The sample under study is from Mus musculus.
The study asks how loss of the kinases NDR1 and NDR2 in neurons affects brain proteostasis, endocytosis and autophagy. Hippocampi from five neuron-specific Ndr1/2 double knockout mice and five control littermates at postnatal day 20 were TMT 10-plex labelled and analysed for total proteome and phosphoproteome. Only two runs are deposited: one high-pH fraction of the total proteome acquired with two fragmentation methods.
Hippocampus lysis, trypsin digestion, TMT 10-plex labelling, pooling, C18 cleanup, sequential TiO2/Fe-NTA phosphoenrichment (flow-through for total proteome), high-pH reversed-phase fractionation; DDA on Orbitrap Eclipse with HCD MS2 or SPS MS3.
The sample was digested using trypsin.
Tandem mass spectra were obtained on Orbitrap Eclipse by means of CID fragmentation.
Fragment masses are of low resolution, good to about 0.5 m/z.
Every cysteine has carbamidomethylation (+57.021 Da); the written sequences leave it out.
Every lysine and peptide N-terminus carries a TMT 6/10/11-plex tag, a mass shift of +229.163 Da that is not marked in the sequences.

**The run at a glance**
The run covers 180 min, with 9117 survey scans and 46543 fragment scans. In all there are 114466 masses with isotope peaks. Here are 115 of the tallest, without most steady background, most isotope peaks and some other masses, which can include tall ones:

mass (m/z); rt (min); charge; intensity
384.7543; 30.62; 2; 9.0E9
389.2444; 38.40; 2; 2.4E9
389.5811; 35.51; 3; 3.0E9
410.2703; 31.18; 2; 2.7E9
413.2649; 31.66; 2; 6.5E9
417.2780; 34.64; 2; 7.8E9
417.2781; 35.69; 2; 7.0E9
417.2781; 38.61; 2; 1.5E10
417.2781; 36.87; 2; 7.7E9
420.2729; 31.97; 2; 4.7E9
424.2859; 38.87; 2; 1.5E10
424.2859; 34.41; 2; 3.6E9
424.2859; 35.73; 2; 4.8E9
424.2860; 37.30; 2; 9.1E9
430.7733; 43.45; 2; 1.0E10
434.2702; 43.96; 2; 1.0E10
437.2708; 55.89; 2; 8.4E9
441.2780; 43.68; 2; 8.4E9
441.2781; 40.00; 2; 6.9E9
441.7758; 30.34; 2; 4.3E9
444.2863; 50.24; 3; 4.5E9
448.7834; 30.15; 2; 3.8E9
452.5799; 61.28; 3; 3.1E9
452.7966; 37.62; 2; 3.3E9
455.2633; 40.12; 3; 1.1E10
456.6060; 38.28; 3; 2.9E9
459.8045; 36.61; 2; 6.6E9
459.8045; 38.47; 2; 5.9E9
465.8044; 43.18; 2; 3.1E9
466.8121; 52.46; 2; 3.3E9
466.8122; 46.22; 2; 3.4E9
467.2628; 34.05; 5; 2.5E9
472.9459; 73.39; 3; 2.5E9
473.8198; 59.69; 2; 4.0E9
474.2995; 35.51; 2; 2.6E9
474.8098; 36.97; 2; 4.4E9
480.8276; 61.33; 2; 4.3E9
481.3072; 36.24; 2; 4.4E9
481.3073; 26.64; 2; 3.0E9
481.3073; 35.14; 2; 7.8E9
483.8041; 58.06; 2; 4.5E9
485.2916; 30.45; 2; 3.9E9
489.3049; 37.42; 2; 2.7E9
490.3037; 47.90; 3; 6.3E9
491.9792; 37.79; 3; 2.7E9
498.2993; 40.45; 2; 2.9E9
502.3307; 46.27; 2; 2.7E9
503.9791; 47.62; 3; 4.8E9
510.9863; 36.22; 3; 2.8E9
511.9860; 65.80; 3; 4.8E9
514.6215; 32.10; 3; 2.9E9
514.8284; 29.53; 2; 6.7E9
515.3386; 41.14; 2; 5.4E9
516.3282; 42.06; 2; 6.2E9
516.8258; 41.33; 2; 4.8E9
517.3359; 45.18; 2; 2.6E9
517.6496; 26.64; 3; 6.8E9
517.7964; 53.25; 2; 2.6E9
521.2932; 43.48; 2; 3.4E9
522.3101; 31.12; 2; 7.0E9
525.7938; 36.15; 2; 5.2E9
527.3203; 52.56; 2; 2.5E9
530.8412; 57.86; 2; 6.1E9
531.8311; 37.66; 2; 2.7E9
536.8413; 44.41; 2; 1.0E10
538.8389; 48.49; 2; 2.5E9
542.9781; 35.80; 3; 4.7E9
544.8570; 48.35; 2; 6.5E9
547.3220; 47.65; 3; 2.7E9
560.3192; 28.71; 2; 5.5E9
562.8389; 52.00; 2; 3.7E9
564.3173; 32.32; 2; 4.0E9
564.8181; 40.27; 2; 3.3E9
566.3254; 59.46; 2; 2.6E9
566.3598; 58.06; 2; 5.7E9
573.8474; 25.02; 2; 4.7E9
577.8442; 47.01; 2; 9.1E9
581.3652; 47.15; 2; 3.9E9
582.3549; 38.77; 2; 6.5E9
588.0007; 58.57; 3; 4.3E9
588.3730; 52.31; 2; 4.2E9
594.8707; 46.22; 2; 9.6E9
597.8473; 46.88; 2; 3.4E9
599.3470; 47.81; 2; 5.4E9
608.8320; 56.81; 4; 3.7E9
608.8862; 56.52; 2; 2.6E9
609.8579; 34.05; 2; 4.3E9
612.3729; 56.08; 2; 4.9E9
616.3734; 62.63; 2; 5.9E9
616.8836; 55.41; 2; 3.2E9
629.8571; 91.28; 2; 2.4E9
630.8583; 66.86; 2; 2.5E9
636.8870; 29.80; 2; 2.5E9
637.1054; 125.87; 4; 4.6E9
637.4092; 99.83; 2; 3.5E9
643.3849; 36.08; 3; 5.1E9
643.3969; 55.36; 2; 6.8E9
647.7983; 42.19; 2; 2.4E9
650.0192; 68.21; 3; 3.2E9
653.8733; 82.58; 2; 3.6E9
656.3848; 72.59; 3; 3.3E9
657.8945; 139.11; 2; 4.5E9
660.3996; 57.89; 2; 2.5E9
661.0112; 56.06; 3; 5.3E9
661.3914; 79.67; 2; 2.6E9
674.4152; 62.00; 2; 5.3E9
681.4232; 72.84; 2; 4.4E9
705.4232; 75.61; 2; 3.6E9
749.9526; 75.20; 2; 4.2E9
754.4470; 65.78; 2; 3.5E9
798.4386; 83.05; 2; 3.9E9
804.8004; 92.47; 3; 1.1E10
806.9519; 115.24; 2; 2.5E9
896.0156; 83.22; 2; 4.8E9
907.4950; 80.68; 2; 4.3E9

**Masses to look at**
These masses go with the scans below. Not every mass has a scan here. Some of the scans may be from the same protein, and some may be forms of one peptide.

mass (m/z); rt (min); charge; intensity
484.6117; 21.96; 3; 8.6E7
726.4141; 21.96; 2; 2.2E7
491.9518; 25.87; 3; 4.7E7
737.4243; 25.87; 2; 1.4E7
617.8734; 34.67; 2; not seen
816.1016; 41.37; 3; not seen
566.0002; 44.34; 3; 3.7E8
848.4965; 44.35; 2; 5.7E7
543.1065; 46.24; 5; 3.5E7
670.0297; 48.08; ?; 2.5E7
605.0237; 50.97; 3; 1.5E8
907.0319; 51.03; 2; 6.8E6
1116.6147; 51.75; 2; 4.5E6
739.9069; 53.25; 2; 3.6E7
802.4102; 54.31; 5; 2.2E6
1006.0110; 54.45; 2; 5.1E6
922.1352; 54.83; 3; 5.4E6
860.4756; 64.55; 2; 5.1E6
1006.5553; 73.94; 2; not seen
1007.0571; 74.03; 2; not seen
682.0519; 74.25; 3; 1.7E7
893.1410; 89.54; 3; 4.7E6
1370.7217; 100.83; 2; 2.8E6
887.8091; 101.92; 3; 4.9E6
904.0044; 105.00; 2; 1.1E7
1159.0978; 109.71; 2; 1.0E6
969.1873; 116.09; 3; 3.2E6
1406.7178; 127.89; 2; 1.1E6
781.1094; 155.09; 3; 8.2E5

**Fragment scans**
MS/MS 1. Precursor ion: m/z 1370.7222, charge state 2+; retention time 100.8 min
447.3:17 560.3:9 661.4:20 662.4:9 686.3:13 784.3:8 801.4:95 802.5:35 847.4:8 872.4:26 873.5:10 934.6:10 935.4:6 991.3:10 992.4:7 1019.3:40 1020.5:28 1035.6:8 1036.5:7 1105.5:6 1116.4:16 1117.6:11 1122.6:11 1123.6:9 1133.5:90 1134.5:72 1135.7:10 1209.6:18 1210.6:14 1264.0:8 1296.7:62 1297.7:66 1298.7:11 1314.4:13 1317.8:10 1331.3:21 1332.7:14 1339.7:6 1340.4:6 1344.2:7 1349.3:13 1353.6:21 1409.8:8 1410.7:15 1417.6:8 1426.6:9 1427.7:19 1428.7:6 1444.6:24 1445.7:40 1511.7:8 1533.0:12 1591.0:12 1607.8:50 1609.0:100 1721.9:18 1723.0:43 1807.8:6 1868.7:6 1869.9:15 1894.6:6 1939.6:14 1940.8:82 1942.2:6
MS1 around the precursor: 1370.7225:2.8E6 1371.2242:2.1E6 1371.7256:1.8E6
Peptide candidates:
1) VNNEDAFNPTISSSTSSVTIAK (confidence 0.99)
From: Epidermal growth factor receptor substrate 15 (Eps15, P42567)
Peak annotations:
m/z 447.3: y2
m/z 560.3: y3
m/z 661.4: y4
m/z 662.4: y4+i
m/z 686.3: b4
m/z 784.3: b5-NH3
m/z 801.4: b5
m/z 802.5: b5+i
m/z 847.4: y6
m/z 872.4: b6
m/z 873.5: b6+i
m/z 934.6: y7
m/z 935.4: y7+i
m/z 991.3: a7
m/z 1019.3: b7
m/z 1035.6: y8
m/z 1105.5: a8
m/z 1116.4: b8-NH3
m/z 1117.6: b8-NH3+i
m/z 1122.6: y9
m/z 1123.6: y9+i
m/z 1133.5: b8
m/z 1134.5: b8+i
m/z 1209.6: y10
m/z 1210.6: y10+i
m/z 1296.7: y11
m/z 1409.8: y12
m/z 1426.6: b11-H2O
m/z 1427.7: b11-NH3
m/z 1428.7: b11-NH3+i
m/z 1444.6: b11
m/z 1607.8: y14
m/z 1721.9: y15

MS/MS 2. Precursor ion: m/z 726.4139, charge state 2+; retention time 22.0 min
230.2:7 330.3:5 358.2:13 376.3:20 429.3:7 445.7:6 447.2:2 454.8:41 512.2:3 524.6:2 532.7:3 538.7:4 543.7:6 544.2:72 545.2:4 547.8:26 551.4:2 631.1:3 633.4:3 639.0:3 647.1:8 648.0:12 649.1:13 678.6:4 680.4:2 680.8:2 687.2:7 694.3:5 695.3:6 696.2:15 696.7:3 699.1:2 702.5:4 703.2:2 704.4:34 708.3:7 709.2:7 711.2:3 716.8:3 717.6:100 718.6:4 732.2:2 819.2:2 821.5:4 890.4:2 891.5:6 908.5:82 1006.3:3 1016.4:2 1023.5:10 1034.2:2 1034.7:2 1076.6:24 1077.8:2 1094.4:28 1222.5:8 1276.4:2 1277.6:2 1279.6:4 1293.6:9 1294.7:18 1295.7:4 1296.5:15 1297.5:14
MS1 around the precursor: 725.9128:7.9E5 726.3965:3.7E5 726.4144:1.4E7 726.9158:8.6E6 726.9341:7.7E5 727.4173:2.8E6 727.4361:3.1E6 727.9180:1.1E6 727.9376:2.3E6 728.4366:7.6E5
Peptide candidates:
1) QADSTSTRK (confidence 0.99)
From: G protein-regulated inducer of neurite outgrowth 1 (Gprin1, Q3UNH4)
Peak annotations:
m/z 330.3: a1
m/z 358.2: b1
m/z 376.3: y1
m/z 429.3: b2
m/z 454.8: y6²⁺
m/z 512.2: y7²⁺
m/z 544.2: b3
m/z 545.2: b3+i
m/z 547.8: y8²⁺
m/z 633.4: y3
m/z 702.5: y4-H2O
m/z 704.4: a5
m/z 717.6: p-H2O²⁺
m/z 821.5: y5
m/z 891.5: y6-NH3
m/z 908.5: y6
m/z 1023.5: y7
m/z 1076.6: b8 or y8-H2O
m/z 1094.4: y8

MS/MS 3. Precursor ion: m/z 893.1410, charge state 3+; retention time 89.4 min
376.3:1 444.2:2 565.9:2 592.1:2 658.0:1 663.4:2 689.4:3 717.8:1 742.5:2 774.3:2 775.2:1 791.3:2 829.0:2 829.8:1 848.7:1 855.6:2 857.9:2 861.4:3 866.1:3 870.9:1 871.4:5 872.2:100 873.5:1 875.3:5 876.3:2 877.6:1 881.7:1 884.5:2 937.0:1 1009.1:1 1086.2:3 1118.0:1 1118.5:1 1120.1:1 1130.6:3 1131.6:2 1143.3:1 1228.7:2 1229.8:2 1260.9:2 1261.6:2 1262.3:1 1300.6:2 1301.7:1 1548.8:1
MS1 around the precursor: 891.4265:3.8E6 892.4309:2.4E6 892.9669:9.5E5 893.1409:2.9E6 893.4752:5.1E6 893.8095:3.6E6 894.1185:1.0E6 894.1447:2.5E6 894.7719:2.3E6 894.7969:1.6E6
Peptide candidates:
1) VDLM(ox)TSERAEGIPELQASEK (confidence 0.90)
From: G protein-regulated inducer of neurite outgrowth 1 (Gprin1, Q3UNH4)
Peak annotations:
m/z 444.2: b2
m/z 689.4: b10²⁺
m/z 875.3: b6-NH3
m/z 876.3: b6-NH3+i
m/z 884.5: y14-H2O²⁺
m/z 1130.6: y8
m/z 1131.6: y8+i

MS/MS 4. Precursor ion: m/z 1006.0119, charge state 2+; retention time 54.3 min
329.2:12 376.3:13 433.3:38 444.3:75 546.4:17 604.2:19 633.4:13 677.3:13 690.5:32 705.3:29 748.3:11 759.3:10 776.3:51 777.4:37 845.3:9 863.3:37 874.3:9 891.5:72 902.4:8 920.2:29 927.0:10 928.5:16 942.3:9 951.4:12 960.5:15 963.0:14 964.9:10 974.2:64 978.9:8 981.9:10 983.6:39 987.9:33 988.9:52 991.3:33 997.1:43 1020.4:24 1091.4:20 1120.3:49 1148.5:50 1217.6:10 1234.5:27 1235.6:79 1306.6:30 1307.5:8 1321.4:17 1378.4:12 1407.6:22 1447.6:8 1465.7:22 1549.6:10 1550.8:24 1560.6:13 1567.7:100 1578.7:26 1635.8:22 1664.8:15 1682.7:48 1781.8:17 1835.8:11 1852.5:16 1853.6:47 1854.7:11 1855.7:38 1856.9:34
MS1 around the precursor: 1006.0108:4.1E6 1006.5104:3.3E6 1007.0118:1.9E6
Peptide candidates:
1) VDCTASGAENSGSLGK (confidence 0.99)
From: G protein-regulated inducer of neurite outgrowth 1 (Gprin1, Q3UNH4)
Peak annotations:
m/z 329.2: b1
m/z 376.3: y1
m/z 433.3: y2
m/z 444.3: b2
m/z 546.4: y3 or y9²⁺
m/z 604.2: b3
m/z 633.4: y4
m/z 677.3: a4
m/z 690.5: y5
m/z 705.3: b4
m/z 748.3: a5
m/z 759.3: b5-NH3 or y6-H2O
m/z 776.3: b5
m/z 845.3: b6-H2O
m/z 863.3: b6
m/z 874.3: y7-NH3
m/z 891.5: y7
m/z 902.4: b7-H2O
m/z 920.2: b7
m/z 991.3: b8
m/z 997.1: p-H2O²⁺
m/z 1020.4: y8
m/z 1091.4: y9
m/z 1120.3: b9
m/z 1148.5: y10
m/z 1234.5: b10
m/z 1235.6: y11
m/z 1306.6: y12
m/z 1307.5: y12+i
m/z 1321.4: b11
m/z 1378.4: b12
m/z 1407.6: y13
m/z 1447.6: b13-H2O
m/z 1465.7: b13
m/z 1550.8: y14-NH3 or a14
m/z 1560.6: b14-H2O
m/z 1567.7: y14
m/z 1578.7: b14
m/z 1635.8: b15
m/z 1682.7: y15

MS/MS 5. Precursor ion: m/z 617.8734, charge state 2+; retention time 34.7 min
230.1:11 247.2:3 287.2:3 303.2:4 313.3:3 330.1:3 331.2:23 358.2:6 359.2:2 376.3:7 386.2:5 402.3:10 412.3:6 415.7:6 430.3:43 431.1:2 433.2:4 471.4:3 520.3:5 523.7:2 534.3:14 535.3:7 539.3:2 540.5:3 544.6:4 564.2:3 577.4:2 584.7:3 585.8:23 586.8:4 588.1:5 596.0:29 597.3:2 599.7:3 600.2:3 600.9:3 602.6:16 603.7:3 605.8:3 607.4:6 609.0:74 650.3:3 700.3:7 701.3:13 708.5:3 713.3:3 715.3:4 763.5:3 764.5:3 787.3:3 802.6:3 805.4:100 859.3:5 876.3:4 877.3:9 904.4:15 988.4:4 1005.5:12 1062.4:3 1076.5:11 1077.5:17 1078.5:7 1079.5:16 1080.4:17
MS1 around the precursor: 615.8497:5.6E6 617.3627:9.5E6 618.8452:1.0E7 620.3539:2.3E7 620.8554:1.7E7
Peptide candidates:
1) TVPTSSGK (confidence 0.99)
From: G protein-regulated inducer of neurite outgrowth 1 (Gprin1, Q3UNH4)
Peak annotations:
m/z 303.2: a1
m/z 331.2: b1
m/z 358.2: y1-H2O
m/z 376.3: y1
m/z 402.3: a2
m/z 412.3: b2-H2O
m/z 430.3: b2
m/z 431.1: b2+i
m/z 433.2: y2
m/z 520.3: y3
m/z 607.4: y4
m/z 609.0: p-H2O²⁺
m/z 708.5: y5
m/z 715.3: b5
m/z 787.3: y6-H2O
m/z 805.4: y6
m/z 904.4: y7

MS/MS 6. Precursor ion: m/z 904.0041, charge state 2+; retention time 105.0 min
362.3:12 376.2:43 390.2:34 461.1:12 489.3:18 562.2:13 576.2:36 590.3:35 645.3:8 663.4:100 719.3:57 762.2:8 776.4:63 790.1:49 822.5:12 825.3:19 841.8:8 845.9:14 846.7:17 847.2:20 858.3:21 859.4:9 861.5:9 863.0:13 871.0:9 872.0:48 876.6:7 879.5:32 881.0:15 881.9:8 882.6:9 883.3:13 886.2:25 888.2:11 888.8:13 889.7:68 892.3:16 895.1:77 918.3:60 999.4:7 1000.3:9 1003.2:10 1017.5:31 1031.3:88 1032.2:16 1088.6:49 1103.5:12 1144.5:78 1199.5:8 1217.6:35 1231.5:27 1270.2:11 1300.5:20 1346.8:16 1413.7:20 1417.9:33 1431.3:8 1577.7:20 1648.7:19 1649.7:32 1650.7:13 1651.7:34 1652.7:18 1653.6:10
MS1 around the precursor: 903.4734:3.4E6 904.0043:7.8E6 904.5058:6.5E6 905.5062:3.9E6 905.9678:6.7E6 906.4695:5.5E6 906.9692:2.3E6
Peptide candidates:
1) CAEEAQLISSLK (confidence 0.99)
From: Epidermal growth factor receptor substrate 15 (Eps15, P42567)
Peak annotations:
m/z 362.3: a1
m/z 376.2: y1
m/z 390.2: b1
m/z 461.1: b2
m/z 489.3: y2
m/z 562.2: a3
m/z 576.2: y3
m/z 590.3: b3
m/z 645.3: y4-H2O
m/z 663.4: y4
m/z 719.3: b4
m/z 762.2: a5
m/z 776.4: y5
m/z 790.1: b5
m/z 889.7: y6
m/z 895.1: p-H2O²⁺
m/z 918.3: b6
m/z 999.4: y7-H2O
m/z 1017.5: y7
m/z 1031.3: b7
m/z 1032.2: b7+i
m/z 1088.6: y8
m/z 1144.5: b8
m/z 1199.5: y9-H2O
m/z 1217.6: y9
m/z 1231.5: b9
m/z 1300.5: b10-H2O
m/z 1346.8: y10
m/z 1413.7: b11-H2O
m/z 1417.9: y11

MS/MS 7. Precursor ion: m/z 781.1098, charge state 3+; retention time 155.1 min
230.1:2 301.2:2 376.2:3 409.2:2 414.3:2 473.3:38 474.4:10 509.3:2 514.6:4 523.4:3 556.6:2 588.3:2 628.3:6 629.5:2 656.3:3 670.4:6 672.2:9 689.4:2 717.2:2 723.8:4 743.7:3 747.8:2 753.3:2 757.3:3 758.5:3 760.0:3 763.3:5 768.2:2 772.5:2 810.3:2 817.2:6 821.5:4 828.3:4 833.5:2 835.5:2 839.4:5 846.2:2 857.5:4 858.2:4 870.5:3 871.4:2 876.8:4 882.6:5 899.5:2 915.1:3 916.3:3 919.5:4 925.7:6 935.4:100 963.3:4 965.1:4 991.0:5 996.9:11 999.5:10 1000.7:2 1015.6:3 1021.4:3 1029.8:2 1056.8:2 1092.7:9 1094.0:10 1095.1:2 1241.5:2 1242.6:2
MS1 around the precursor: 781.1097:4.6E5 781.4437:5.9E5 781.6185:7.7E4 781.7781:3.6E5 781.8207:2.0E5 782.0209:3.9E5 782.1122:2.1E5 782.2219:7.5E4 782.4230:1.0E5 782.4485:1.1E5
Peptide candidates:
1) ALVDELEWEIARVDPK (confidence 0.99)
From: Protein canopy homolog 2 (Cnpy2, Q9QXT0)
Peak annotations:
m/z 376.2: y1
m/z 473.3: y2
m/z 474.4: y2+i
m/z 588.3: y3
m/z 628.3: b4
m/z 629.5: b4+i
m/z 670.4: y4-NH3
m/z 672.2: y9²⁺
m/z 757.3: b5
m/z 857.5: y12²⁺
m/z 870.5: b6
m/z 871.4: b6+i
m/z 915.1: y13²⁺
m/z 935.4: b14²⁺
m/z 999.5: b7
m/z 1000.7: b7+i

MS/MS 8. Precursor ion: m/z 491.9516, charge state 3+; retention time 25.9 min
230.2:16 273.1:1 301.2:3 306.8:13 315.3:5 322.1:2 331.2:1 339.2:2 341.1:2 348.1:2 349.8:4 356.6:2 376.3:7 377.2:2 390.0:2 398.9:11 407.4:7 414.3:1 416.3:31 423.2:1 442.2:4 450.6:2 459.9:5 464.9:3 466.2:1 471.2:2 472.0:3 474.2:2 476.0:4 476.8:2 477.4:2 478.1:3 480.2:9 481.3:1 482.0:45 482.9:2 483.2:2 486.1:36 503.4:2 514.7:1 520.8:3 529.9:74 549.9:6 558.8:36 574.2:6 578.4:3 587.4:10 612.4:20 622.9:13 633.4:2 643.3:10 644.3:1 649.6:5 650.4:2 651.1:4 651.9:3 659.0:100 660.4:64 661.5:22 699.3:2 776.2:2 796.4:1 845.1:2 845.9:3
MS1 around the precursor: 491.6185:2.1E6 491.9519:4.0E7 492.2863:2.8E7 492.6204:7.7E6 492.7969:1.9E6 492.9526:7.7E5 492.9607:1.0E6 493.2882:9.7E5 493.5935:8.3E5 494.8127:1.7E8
Peptide candidates:
1) ADSASPSPRK (confidence 0.99)
From: G protein-regulated inducer of neurite outgrowth 1 (Gprin1, Q3UNH4)
Peak annotations:
m/z 376.3: y1
m/z 377.2: y1+i
m/z 407.4: y5²⁺
m/z 416.3: b2
m/z 472.0: b8²⁺
m/z 529.9: y8²⁺
m/z 549.9: b9²⁺
m/z 587.4: y9²⁺
m/z 612.4: y3-NH3
m/z 643.3: b5-H2O
m/z 644.3: b5-H2O+i

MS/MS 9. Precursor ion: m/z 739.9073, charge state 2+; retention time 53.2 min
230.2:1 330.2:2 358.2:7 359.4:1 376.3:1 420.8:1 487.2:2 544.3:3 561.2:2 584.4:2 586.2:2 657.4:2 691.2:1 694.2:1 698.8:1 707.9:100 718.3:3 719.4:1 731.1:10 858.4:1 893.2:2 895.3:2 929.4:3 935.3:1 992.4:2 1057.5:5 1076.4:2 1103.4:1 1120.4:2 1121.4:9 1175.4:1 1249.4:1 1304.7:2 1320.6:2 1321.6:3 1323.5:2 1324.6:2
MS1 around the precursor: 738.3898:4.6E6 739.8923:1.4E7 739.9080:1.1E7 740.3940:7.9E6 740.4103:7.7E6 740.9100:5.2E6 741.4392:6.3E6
Peptide candidates:
1) QPEGM(ox)FPAK (confidence 0.98)
From: G protein-regulated inducer of neurite outgrowth 1 (Gprin1, Q3UNH4)
Peak annotations:
m/z 376.3: y1
m/z 544.3: y3
m/z 561.2: y8²⁺
m/z 584.4: b3
m/z 731.1: p-H2O²⁺
m/z 935.3: b6
m/z 1121.4: y8

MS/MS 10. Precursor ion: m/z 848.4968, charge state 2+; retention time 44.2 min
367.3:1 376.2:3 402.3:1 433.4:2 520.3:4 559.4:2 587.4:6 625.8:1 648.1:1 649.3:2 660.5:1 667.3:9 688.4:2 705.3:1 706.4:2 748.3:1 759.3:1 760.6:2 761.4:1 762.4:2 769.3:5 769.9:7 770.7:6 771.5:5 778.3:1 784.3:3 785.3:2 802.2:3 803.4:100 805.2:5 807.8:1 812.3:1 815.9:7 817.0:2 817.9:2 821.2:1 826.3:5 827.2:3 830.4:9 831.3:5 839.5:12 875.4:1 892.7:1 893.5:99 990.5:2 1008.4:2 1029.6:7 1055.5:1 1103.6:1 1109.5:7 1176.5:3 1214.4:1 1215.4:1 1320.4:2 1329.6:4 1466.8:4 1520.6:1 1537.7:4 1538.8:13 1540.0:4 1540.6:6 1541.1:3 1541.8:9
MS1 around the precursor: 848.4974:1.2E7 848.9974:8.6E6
Peptide candidates:
1) KTDPEFSGK (confidence 0.99)
From: G protein-regulated inducer of neurite outgrowth 1 (Gprin1, Q3UNH4)
Peak annotations:
m/z 376.2: y1
m/z 520.3: y3
m/z 587.4: b1
m/z 667.3: y4
m/z 688.4: b2
m/z 803.4: b3
m/z 839.5: p-H2O²⁺
m/z 893.5: y6
m/z 1008.4: y7
m/z 1029.6: b5
m/z 1109.5: y8
m/z 1176.5: b6

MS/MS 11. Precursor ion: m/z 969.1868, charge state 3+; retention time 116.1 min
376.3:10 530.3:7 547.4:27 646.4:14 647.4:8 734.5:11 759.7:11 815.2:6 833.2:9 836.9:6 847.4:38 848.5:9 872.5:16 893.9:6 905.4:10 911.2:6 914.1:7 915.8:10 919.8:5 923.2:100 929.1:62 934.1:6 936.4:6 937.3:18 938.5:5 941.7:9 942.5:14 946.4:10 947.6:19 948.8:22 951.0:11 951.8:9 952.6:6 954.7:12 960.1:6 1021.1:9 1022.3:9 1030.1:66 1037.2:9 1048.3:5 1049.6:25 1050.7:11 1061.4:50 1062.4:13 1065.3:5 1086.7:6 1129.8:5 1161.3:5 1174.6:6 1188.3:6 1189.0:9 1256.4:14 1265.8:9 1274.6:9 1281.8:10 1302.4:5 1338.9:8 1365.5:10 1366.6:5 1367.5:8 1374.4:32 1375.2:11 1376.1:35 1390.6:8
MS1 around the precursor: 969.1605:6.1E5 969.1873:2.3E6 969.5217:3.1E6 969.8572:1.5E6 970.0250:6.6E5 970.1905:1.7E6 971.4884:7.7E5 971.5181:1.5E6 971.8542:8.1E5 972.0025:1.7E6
Peptide candidates:
1) NGESSELDLQGIRIDSDISGTLK (confidence 0.99)
From: Protein canopy homolog 2 (Cnpy2, Q9QXT0)
Peak annotations:
m/z 376.3: y1
m/z 530.3: b3
m/z 734.5: y5
m/z 833.2: b6
m/z 847.4: y6
m/z 848.5: y6+i
m/z 914.1: y15-H2O²⁺
m/z 923.2: y15²⁺
m/z 929.1: b15²⁺
m/z 946.4: b7
m/z 1021.1: b17-H2O²⁺
m/z 1030.1: b17²⁺
m/z 1037.2: y17²⁺
m/z 1049.6: y8
m/z 1050.7: y8+i
m/z 1061.4: b8
m/z 1062.4: b8+i
m/z 1086.7: b18²⁺
m/z 1174.6: b9
m/z 1189.0: y20²⁺
m/z 1265.8: b22²⁺
m/z 1274.6: a10
m/z 1281.8: y22²⁺

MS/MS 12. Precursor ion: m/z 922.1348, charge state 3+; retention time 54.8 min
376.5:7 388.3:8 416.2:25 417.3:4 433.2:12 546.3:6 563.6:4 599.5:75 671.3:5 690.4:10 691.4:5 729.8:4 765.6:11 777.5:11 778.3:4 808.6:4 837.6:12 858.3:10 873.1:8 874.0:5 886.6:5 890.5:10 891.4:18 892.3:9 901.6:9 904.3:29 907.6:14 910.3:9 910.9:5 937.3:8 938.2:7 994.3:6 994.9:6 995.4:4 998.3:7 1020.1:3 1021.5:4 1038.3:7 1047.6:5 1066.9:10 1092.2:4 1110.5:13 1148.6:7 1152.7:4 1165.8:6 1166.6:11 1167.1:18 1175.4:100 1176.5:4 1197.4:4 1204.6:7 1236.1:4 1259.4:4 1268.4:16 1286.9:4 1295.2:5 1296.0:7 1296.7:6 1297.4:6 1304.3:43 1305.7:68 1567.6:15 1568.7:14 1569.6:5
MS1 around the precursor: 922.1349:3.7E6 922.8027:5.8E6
Compared with scan 4, the neutral mass is about 753.37 Da heavier. Recurring here: scan 4's y2, y5, y10 and y14.
Peptide candidates:
1) GEPGTVGRVDCTASGAENSGSLGK (confidence 0.99)
From: G protein-regulated inducer of neurite outgrowth 1 (Gprin1, Q3UNH4)
Peak annotations:
m/z 388.3: a2
m/z 416.2: b2
m/z 417.3: b2+i
m/z 433.2: y2
m/z 546.3: y3
m/z 599.5: b10²⁺
m/z 671.3: b5
m/z 690.4: y5
m/z 691.4: y5+i
m/z 729.8: b12²⁺
m/z 765.6: b13²⁺
m/z 777.5: y6
m/z 837.6: b15²⁺
m/z 873.1: b16²⁺
m/z 891.4: y7 or y16²⁺
m/z 937.3: b17²⁺
m/z 1047.6: y19²⁺
m/z 1066.9: b20²⁺
m/z 1148.6: y10
m/z 1175.4: y22²⁺
m/z 1567.6: y14
m/z 1568.7: y14+i

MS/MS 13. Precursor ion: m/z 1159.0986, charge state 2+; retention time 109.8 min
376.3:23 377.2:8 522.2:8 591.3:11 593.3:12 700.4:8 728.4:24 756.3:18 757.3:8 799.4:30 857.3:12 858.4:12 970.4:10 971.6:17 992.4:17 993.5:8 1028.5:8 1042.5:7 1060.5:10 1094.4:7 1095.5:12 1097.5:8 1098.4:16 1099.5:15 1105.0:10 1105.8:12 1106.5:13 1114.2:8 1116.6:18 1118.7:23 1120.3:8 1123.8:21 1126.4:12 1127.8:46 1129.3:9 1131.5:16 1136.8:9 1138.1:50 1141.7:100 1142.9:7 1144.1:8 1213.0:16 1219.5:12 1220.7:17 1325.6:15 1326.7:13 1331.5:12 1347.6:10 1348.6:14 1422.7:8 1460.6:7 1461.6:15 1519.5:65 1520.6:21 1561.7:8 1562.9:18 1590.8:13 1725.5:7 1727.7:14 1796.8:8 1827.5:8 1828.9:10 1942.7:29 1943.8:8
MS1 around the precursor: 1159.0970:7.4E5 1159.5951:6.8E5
Peptide candidates:
1) EYAYTLQNLCNQVDK (confidence 0.99)
From: Tyrosine-protein kinase Fer (Fer, P70451)
Peak annotations:
m/z 376.3: y1
m/z 377.2: y1+i
m/z 522.2: b2
m/z 593.3: b3
m/z 700.4: y4-H2O
m/z 728.4: a4
m/z 756.3: b4
m/z 757.3: b4+i
m/z 857.3: b5
m/z 970.4: b6
m/z 992.4: y6
m/z 993.5: y6+i
m/z 1098.4: b7
m/z 1219.5: y8
m/z 1325.6: b9
m/z 1326.7: b9+i
m/z 1347.6: y9
m/z 1460.6: y10
m/z 1561.7: y11
m/z 1727.7: b12

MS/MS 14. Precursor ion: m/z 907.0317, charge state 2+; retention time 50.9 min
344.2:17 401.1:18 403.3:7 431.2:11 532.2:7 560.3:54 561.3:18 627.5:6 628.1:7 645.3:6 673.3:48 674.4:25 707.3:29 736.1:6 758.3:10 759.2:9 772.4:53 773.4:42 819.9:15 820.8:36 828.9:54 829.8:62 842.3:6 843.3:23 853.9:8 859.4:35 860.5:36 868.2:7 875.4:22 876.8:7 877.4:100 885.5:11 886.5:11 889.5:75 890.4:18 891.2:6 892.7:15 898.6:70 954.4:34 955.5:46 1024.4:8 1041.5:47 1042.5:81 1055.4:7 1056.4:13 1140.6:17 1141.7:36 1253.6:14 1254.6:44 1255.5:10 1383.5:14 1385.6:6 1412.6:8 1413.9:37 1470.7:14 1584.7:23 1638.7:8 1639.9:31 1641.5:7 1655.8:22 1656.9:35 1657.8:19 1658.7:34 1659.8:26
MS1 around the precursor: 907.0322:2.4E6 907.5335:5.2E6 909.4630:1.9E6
Peptide candidates:
1) NSELVSPVKPER (confidence 0.99)
From: G protein-regulated inducer of neurite outgrowth 1 (Gprin1, Q3UNH4)
Peak annotations:
m/z 344.2: b1
m/z 401.1: y3
m/z 403.3: a2
m/z 431.2: b2
m/z 532.2: a3
m/z 560.3: b3
m/z 561.3: b3+i
m/z 627.5: y9²⁺
m/z 645.3: a4
m/z 673.3: b4
m/z 674.4: b4+i
m/z 758.3: y4
m/z 772.4: b5
m/z 819.9: b11²⁺
m/z 842.3: b6-NH3
m/z 859.4: b6
m/z 954.4: y6
m/z 1024.4: y7-NH3
m/z 1041.5: y7
m/z 1055.4: b8
m/z 1140.6: y8
m/z 1253.6: y9
m/z 1412.6: b9
m/z 1638.7: b11

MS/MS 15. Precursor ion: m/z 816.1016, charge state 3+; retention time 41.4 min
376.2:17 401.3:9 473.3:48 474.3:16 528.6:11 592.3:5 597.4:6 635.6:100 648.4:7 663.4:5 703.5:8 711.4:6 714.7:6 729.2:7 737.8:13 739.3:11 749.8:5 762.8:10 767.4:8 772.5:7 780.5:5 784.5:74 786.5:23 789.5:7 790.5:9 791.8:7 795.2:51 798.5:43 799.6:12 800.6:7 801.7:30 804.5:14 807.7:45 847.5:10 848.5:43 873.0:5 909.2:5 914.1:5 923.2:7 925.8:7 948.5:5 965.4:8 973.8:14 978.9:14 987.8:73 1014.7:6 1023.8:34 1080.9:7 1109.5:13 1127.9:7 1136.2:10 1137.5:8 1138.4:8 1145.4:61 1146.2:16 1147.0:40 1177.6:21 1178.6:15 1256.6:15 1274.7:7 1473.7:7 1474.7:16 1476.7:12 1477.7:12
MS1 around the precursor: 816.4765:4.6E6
Peptide candidates:
1) GNPVNSTRVDTGATGSTEPK (confidence 0.99)
From: G protein-regulated inducer of neurite outgrowth 1 (Gprin1, Q3UNH4)
Peak annotations:
m/z 376.2: y1
m/z 401.3: b2
m/z 473.3: y2
m/z 474.3: y2+i
m/z 528.6: b8²⁺
m/z 597.4: b4
m/z 635.6: b10²⁺
m/z 703.5: y4
m/z 711.4: b5
m/z 749.8: b13²⁺
m/z 772.5: y5-H2O
m/z 780.5: b6-H2O
m/z 790.5: y5
m/z 798.5: b6
m/z 799.6: b6+i
m/z 847.5: y6
m/z 914.1: b17-H2O²⁺
m/z 923.2: b17²⁺
m/z 925.8: y16²⁺
m/z 948.5: y7
m/z 978.9: b18-NH3²⁺ or b18-H2O²⁺
m/z 987.8: b18²⁺
m/z 1014.7: y18-H2O²⁺
m/z 1023.8: y18²⁺
m/z 1080.9: y19²⁺
m/z 1137.5: b9-NH3
m/z 1177.6: y10
m/z 1178.6: y10+i

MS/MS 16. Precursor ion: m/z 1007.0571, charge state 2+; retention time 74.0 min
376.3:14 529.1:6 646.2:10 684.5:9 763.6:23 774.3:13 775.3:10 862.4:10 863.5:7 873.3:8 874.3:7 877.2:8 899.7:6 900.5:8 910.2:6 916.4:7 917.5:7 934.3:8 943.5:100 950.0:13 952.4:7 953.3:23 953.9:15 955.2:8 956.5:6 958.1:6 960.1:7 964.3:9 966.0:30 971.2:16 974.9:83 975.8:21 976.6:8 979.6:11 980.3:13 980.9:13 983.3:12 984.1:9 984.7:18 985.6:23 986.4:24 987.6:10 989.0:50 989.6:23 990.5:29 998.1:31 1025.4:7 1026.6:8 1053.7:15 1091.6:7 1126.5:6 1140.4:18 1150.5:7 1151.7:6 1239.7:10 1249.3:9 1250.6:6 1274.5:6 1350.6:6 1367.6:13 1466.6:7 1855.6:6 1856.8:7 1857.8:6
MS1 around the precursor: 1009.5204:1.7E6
Peptide candidates:
1) ESTVQVNYVSNVSK isolated at M+1 (confidence 0.45)
2) ESTVQVN(deam)YVSNVSK (confidence 0.40)
The 1 Da shift has two readings: isotope or deamidation.
From: Tyrosine-protein kinase Fer (Fer, P70451)
Peak annotations under the best match:
m/z 376.3: y1
m/z 529.1: b3-H2O
m/z 646.2: b4
m/z 763.6: y5
m/z 774.3: b5
m/z 862.4: y6
m/z 873.3: b6
m/z 1150.5: b8

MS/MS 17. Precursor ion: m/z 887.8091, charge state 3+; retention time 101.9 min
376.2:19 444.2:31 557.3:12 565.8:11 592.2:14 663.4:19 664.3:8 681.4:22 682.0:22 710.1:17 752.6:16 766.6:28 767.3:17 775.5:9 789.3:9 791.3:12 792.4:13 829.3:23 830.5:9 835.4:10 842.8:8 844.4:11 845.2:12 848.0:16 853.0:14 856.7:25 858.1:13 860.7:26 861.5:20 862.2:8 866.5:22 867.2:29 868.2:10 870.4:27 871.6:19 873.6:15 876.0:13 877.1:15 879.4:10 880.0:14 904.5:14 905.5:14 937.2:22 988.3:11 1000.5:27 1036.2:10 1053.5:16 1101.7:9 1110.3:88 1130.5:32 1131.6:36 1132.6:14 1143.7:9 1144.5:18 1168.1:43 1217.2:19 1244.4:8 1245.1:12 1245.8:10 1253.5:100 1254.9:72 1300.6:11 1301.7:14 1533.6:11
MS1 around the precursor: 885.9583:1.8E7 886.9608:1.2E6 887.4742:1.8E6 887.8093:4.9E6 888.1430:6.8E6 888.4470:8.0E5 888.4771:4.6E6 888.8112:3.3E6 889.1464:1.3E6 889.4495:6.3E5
Relative to scan 3, this peptide measures about 16.00 Da lighter. Shared peaks include that scan's b2 and y8. Moved by the same mass, divided by the ion's charge: scan 3's b10²⁺ to 681.4.
Peptide candidates:
1) VDLMTSERAEGIPELQASEK (confidence 0.99)
From: G protein-regulated inducer of neurite outgrowth 1 (Gprin1, Q3UNH4)
Peak annotations:
m/z 376.2: y1
m/z 444.2: b2
m/z 557.3: b3
m/z 565.8: y8²⁺
m/z 592.2: y3
m/z 663.4: y4
m/z 664.3: y4+i
m/z 681.4: b10²⁺
m/z 710.1: b11²⁺
m/z 766.6: b12²⁺
m/z 789.3: b5
m/z 791.3: y5
m/z 829.3: y13²⁺
m/z 870.4: b14-H2O²⁺
m/z 879.4: b14²⁺
m/z 904.5: y6
m/z 937.2: y15²⁺
m/z 1053.5: y17²⁺
m/z 1130.5: y8
m/z 1143.7: b19²⁺
m/z 1144.5: b8-NH3
m/z 1300.6: y10

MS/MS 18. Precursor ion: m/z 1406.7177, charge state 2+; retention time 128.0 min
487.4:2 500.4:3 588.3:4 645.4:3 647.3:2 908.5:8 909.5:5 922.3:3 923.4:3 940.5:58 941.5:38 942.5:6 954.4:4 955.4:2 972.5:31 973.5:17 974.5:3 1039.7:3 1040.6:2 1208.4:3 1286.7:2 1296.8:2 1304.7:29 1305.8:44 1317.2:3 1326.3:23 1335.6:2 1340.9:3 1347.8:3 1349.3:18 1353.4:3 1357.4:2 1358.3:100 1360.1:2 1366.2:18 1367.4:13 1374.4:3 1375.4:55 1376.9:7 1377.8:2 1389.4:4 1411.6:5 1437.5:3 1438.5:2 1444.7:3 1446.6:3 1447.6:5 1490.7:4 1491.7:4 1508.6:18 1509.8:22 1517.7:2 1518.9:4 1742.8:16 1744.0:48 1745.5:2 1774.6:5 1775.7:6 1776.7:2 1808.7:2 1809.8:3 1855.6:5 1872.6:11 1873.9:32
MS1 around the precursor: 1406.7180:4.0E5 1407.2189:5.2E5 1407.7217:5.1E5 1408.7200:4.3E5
Peptide candidates:
1) SVATGPM(ox)T(ph)PQAAAPPAVPPVFPEVR (confidence 0.90)
2) SVATGP(ox)MT(ph)PQAAAPPAVPPVFPEVR (confidence 0.05)
The fragments leave the site open.
From: G protein-regulated inducer of neurite outgrowth 1 (Gprin1, Q3UNH4)
Peak annotations under the best match:
m/z 500.4: y4
m/z 588.3: b4
m/z 645.4: b5
m/z 647.3: y5
m/z 922.3: y8-H2O
m/z 923.4: y8-NH3
m/z 940.5: y8
m/z 941.5: y8+i
m/z 972.5: b8-H3PO4
m/z 973.5: b8-H3PO4+i
m/z 1039.7: y9
m/z 1040.6: y9+i
m/z 1286.7: y12-H2O
m/z 1304.7: y12
m/z 1349.3: b11-NH3
m/z 1366.2: b11
m/z 1367.4: b11+i
m/z 1375.4: y13
m/z 1437.5: b12
m/z 1438.5: b12+i
m/z 1446.6: y14
m/z 1490.7: b13-H2O
m/z 1508.6: b13
m/z 1517.7: y15
m/z 1742.8: y17
m/z 1774.6: b17-H3PO4
m/z 1775.7: b17-H3PO4+i
m/z 1855.6: b17-NH3
m/z 1872.6: b17

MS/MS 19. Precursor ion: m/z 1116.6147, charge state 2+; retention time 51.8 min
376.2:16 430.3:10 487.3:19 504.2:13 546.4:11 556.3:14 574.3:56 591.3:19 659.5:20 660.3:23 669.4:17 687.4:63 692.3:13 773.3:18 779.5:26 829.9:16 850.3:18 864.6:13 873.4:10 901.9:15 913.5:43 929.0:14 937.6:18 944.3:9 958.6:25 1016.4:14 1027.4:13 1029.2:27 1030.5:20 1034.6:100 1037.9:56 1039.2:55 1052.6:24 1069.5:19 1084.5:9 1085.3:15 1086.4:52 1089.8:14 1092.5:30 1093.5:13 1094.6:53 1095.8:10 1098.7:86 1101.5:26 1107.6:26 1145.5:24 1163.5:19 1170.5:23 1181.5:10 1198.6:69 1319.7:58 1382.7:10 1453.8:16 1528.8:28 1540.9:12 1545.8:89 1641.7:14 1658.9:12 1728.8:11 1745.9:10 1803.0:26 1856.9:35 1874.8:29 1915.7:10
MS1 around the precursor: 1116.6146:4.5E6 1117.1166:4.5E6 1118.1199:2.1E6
Peptide candidates:
1) SIGSLPEREPSASTSQK (confidence 0.99)
From: G protein-regulated inducer of neurite outgrowth 1 (Gprin1, Q3UNH4)
Peak annotations:
m/z 376.2: y1
m/z 430.3: b2
m/z 487.3: b3
m/z 504.2: y2
m/z 546.4: a4
m/z 556.3: b4-H2O
m/z 574.3: b4
m/z 591.3: y3
m/z 659.5: a5
m/z 660.3: y10²⁺
m/z 669.4: b5-H2O
m/z 687.4: b5
m/z 692.3: y4
m/z 773.3: y12²⁺
m/z 779.5: y5
m/z 829.9: y13²⁺
m/z 850.3: y6
m/z 873.4: y14²⁺
m/z 901.9: y15²⁺
m/z 913.5: b7
m/z 929.0: b16²⁺
m/z 937.6: y7
m/z 958.6: y16²⁺
m/z 1034.6: y8
m/z 1052.6: b8-NH3
m/z 1069.5: b8
m/z 1107.6: p-H2O²⁺
m/z 1145.5: y9-H2O
m/z 1163.5: y9
m/z 1181.5: b9-NH3
m/z 1198.6: b9
m/z 1319.7: y10
m/z 1382.7: b11
m/z 1453.8: b12
m/z 1528.8: y12-NH3
m/z 1540.9: b13
m/z 1545.8: y12
m/z 1658.9: y13
m/z 1745.9: y14
m/z 1803.0: y15
m/z 1856.9: b16

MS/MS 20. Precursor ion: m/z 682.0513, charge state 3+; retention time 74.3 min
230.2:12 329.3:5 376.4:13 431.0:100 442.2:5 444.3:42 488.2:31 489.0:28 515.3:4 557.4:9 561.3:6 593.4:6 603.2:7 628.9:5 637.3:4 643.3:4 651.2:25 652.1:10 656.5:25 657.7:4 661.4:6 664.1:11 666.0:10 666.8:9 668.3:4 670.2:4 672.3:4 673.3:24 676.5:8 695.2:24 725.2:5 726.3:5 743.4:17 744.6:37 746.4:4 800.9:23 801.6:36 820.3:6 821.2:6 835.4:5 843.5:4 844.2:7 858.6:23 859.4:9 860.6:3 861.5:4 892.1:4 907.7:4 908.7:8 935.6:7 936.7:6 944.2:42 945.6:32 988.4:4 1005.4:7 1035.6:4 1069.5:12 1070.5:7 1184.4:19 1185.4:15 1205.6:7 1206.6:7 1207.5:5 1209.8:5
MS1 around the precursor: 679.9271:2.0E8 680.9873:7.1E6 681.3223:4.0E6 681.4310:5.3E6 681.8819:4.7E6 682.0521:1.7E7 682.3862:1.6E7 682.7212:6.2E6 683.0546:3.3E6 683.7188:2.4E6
Peptide candidates:
1) VDIVSPGGDN(deam)AGSLRK (confidence 0.90)
From: G protein-regulated inducer of neurite outgrowth 1 (Gprin1, Q3UNH4)
Peak annotations:
m/z 329.3: b1
m/z 376.4: y1
m/z 431.0: y6²⁺
m/z 444.3: b2
m/z 488.2: y7²⁺
m/z 557.4: b3
m/z 651.2: y11²⁺
m/z 656.5: b4
m/z 695.2: y12²⁺
m/z 743.4: b5
m/z 744.6: y13²⁺
m/z 800.9: y14²⁺
m/z 843.5: y6-NH3
m/z 858.6: y15²⁺
m/z 1069.5: b9
m/z 1070.5: b9+i

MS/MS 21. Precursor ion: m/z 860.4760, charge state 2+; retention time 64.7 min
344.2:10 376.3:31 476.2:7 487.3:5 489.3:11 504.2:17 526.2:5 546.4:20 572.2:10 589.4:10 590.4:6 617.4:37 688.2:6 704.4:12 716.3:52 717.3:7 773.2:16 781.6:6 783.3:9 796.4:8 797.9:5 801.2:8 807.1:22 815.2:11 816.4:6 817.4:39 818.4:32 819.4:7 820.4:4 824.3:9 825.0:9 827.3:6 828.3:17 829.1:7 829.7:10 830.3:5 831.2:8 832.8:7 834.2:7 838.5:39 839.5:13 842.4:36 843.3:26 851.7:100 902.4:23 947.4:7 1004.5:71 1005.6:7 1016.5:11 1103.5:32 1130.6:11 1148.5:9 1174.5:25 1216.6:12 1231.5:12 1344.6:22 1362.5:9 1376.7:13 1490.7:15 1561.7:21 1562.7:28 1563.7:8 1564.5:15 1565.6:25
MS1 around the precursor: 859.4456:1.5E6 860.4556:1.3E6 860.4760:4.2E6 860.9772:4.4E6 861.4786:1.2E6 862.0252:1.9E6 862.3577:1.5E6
Peptide candidates:
1) NCLVGENNTLK (confidence 0.99)
From: Tyrosine-protein kinase Fer (Fer, P70451)
Peak annotations:
m/z 344.2: b1
m/z 376.3: y1
m/z 476.2: a2
m/z 487.3: b2-NH3
m/z 489.3: y2
m/z 504.2: b2
m/z 572.2: y3-H2O
m/z 617.4: b3
m/z 688.2: a4
m/z 704.4: y4
m/z 716.3: b4
m/z 717.3: b4+i
m/z 818.4: y5
m/z 819.4: y5+i
m/z 851.7: p-H2O²⁺
m/z 902.4: b6
m/z 947.4: y6
m/z 1004.5: y7
m/z 1005.6: y7+i
m/z 1016.5: b7
m/z 1103.5: y8
m/z 1216.6: y9
m/z 1231.5: b9
m/z 1344.6: b10
m/z 1376.7: y10

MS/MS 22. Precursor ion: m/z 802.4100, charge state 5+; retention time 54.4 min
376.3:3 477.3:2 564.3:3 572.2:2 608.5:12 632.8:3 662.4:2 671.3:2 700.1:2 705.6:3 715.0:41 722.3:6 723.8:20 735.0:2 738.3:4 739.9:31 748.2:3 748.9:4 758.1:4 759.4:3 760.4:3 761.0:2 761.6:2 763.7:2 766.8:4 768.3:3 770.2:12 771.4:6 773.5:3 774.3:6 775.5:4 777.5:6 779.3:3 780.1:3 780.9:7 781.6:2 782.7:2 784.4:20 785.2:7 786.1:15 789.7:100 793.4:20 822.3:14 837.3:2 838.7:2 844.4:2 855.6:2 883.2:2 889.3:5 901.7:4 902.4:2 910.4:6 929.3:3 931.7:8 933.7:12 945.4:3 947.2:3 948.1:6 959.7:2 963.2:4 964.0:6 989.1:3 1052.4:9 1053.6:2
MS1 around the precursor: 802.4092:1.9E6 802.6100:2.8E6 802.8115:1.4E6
Peptide candidates:
1) ERPGSTGEGDLVSLRENDM(ox)KPPDNTDSASTK isolated at M+1 (confidence 0.70)
2) ERP(ox)GSTGEGDLVSLRENDMKPPDNTDSASTK isolated at M+1 (confidence 0.10)
3) ERPGSTGEGDLVSLRENDMKP(ox)PDNTDSASTK isolated at M+1 (confidence 0.05)
The fragments leave the site open.
From: G protein-regulated inducer of neurite outgrowth 1 (Gprin1, Q3UNH4)
Peak annotations under the best match:
m/z 376.3: y1
m/z 477.3: y2
m/z 564.3: y3
m/z 608.5: b10²⁺
m/z 722.3: y5
m/z 931.7: y21³⁺
m/z 933.7: y13²⁺
m/z 1052.4: y8

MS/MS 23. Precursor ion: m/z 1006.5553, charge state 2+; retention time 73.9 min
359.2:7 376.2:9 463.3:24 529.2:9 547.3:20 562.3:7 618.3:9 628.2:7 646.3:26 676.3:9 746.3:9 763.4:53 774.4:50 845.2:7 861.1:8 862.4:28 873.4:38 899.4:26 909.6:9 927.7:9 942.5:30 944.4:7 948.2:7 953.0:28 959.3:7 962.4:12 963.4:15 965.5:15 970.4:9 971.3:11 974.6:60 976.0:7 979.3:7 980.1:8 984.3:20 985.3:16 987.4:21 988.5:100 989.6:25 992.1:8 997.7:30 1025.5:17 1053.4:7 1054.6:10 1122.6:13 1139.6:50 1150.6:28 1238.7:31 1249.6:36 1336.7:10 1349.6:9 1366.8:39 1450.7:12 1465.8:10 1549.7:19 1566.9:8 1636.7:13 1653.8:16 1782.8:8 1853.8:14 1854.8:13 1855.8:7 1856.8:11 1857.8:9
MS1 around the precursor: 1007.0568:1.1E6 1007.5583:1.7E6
Peptide candidates:
1) ESTVQVNYVSNVSK (confidence 0.99)
From: Tyrosine-protein kinase Fer (Fer, P70451)
Peak annotations:
m/z 376.2: y1
m/z 463.3: y2
m/z 529.2: b3-H2O
m/z 547.3: b3
m/z 562.3: y3
m/z 618.3: a4
m/z 628.2: b4-H2O
m/z 646.3: b4
m/z 676.3: y4
m/z 746.3: a5 or y5-NH3
m/z 763.4: y5
m/z 774.4: b5
m/z 862.4: y6
m/z 873.4: b6
m/z 970.4: b7-NH3
m/z 987.4: b7
m/z 997.7: p-H2O²⁺
m/z 1025.5: y7
m/z 1122.6: y8-NH3 or a8
m/z 1139.6: y8
m/z 1150.6: b8
m/z 1238.7: y9
m/z 1249.6: b9
m/z 1336.7: b10
m/z 1349.6: y10-NH3
m/z 1366.8: y10
m/z 1450.7: b11
m/z 1465.8: y11
m/z 1549.7: b12
m/z 1566.9: y12
m/z 1636.7: b13
m/z 1653.8: y13

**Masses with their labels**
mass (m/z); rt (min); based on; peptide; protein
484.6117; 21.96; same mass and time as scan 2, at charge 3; QADSTSTRK; Gprin1
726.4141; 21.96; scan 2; QADSTSTRK; Gprin1
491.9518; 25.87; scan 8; ADSASPSPRK; Gprin1
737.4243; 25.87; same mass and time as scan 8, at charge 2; ADSASPSPRK; Gprin1
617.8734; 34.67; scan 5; TVPTSSGK; Gprin1
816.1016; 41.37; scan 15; GNPVNSTRVDTGATGSTEPK; Gprin1
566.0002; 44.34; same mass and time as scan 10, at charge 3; KTDPEFSGK; Gprin1
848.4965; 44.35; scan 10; KTDPEFSGK; Gprin1
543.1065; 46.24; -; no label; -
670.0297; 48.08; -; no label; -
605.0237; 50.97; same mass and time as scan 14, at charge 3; NSELVSPVKPER; Gprin1
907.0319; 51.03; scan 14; NSELVSPVKPER; Gprin1
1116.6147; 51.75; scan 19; SIGSLPEREPSASTSQK; Gprin1
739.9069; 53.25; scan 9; QPEGM(ox)FPAK; Gprin1
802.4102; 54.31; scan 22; ERPGSTGEGDLVSLRENDM(ox)KPPDNTDSASTK isolated at M+1 (site uncertain); Gprin1
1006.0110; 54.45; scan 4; VDCTASGAENSGSLGK; Gprin1
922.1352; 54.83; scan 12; GEPGTVGRVDCTASGAENSGSLGK; Gprin1
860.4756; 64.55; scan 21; NCLVGENNTLK; Fer
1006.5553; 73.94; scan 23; ESTVQVNYVSNVSK; Fer
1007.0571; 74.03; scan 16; ESTVQVNYVSNVSK isolated at M+1 (uncertain); Fer
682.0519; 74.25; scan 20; VDIVSPGGDN(deam)AGSLRK; Gprin1
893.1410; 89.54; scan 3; VDLM(ox)TSERAEGIPELQASEK; Gprin1
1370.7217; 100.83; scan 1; VNNEDAFNPTISSSTSSVTIAK; Eps15
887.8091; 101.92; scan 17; VDLMTSERAEGIPELQASEK; Gprin1
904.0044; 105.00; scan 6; CAEEAQLISSLK; Eps15
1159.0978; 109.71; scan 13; EYAYTLQNLCNQVDK; Fer
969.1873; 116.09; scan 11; NGESSELDLQGIRIDSDISGTLK; Cnpy2
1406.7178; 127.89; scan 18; SVATGPM(ox)T(ph)PQAAAPPAVPPVFPEVR (site uncertain); Gprin1
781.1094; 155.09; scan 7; ALVDELEWEIARVDPK; Cnpy2

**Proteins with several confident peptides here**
- Scans 1 and 6: 2 peptides of Epidermal growth factor receptor substrate 15 (Eps15, P42567). These scans cover residues 419-430 and 735-756 of its 897 residues.
- Scans 2, 3, 4, 5, 8, 9, 10, 12, 14, 15, 17, 18, 19, 20 and 22: 14 peptides of G protein-regulated inducer of neurite outgrowth 1 (Gprin1, Q3UNH4). These scans cover residues 113-121, 146-169, 178-193, 215-254, 334-342, 364-375, 507-514, 523-562, 616-625, 665-681 and 788-812 of its 932 residues.
- Scans 7 and 11: 2 peptides of Protein canopy homolog 2 (Cnpy2, Q9QXT0). These scans cover residues 33-48 and 112-134 of its 182 residues.
- Scans 13, 16, 21 and 23: 3 peptides of Tyrosine-protein kinase Fer (Fer, P70451). These scans cover residues 41-69 and 690-700 of its 823 residues.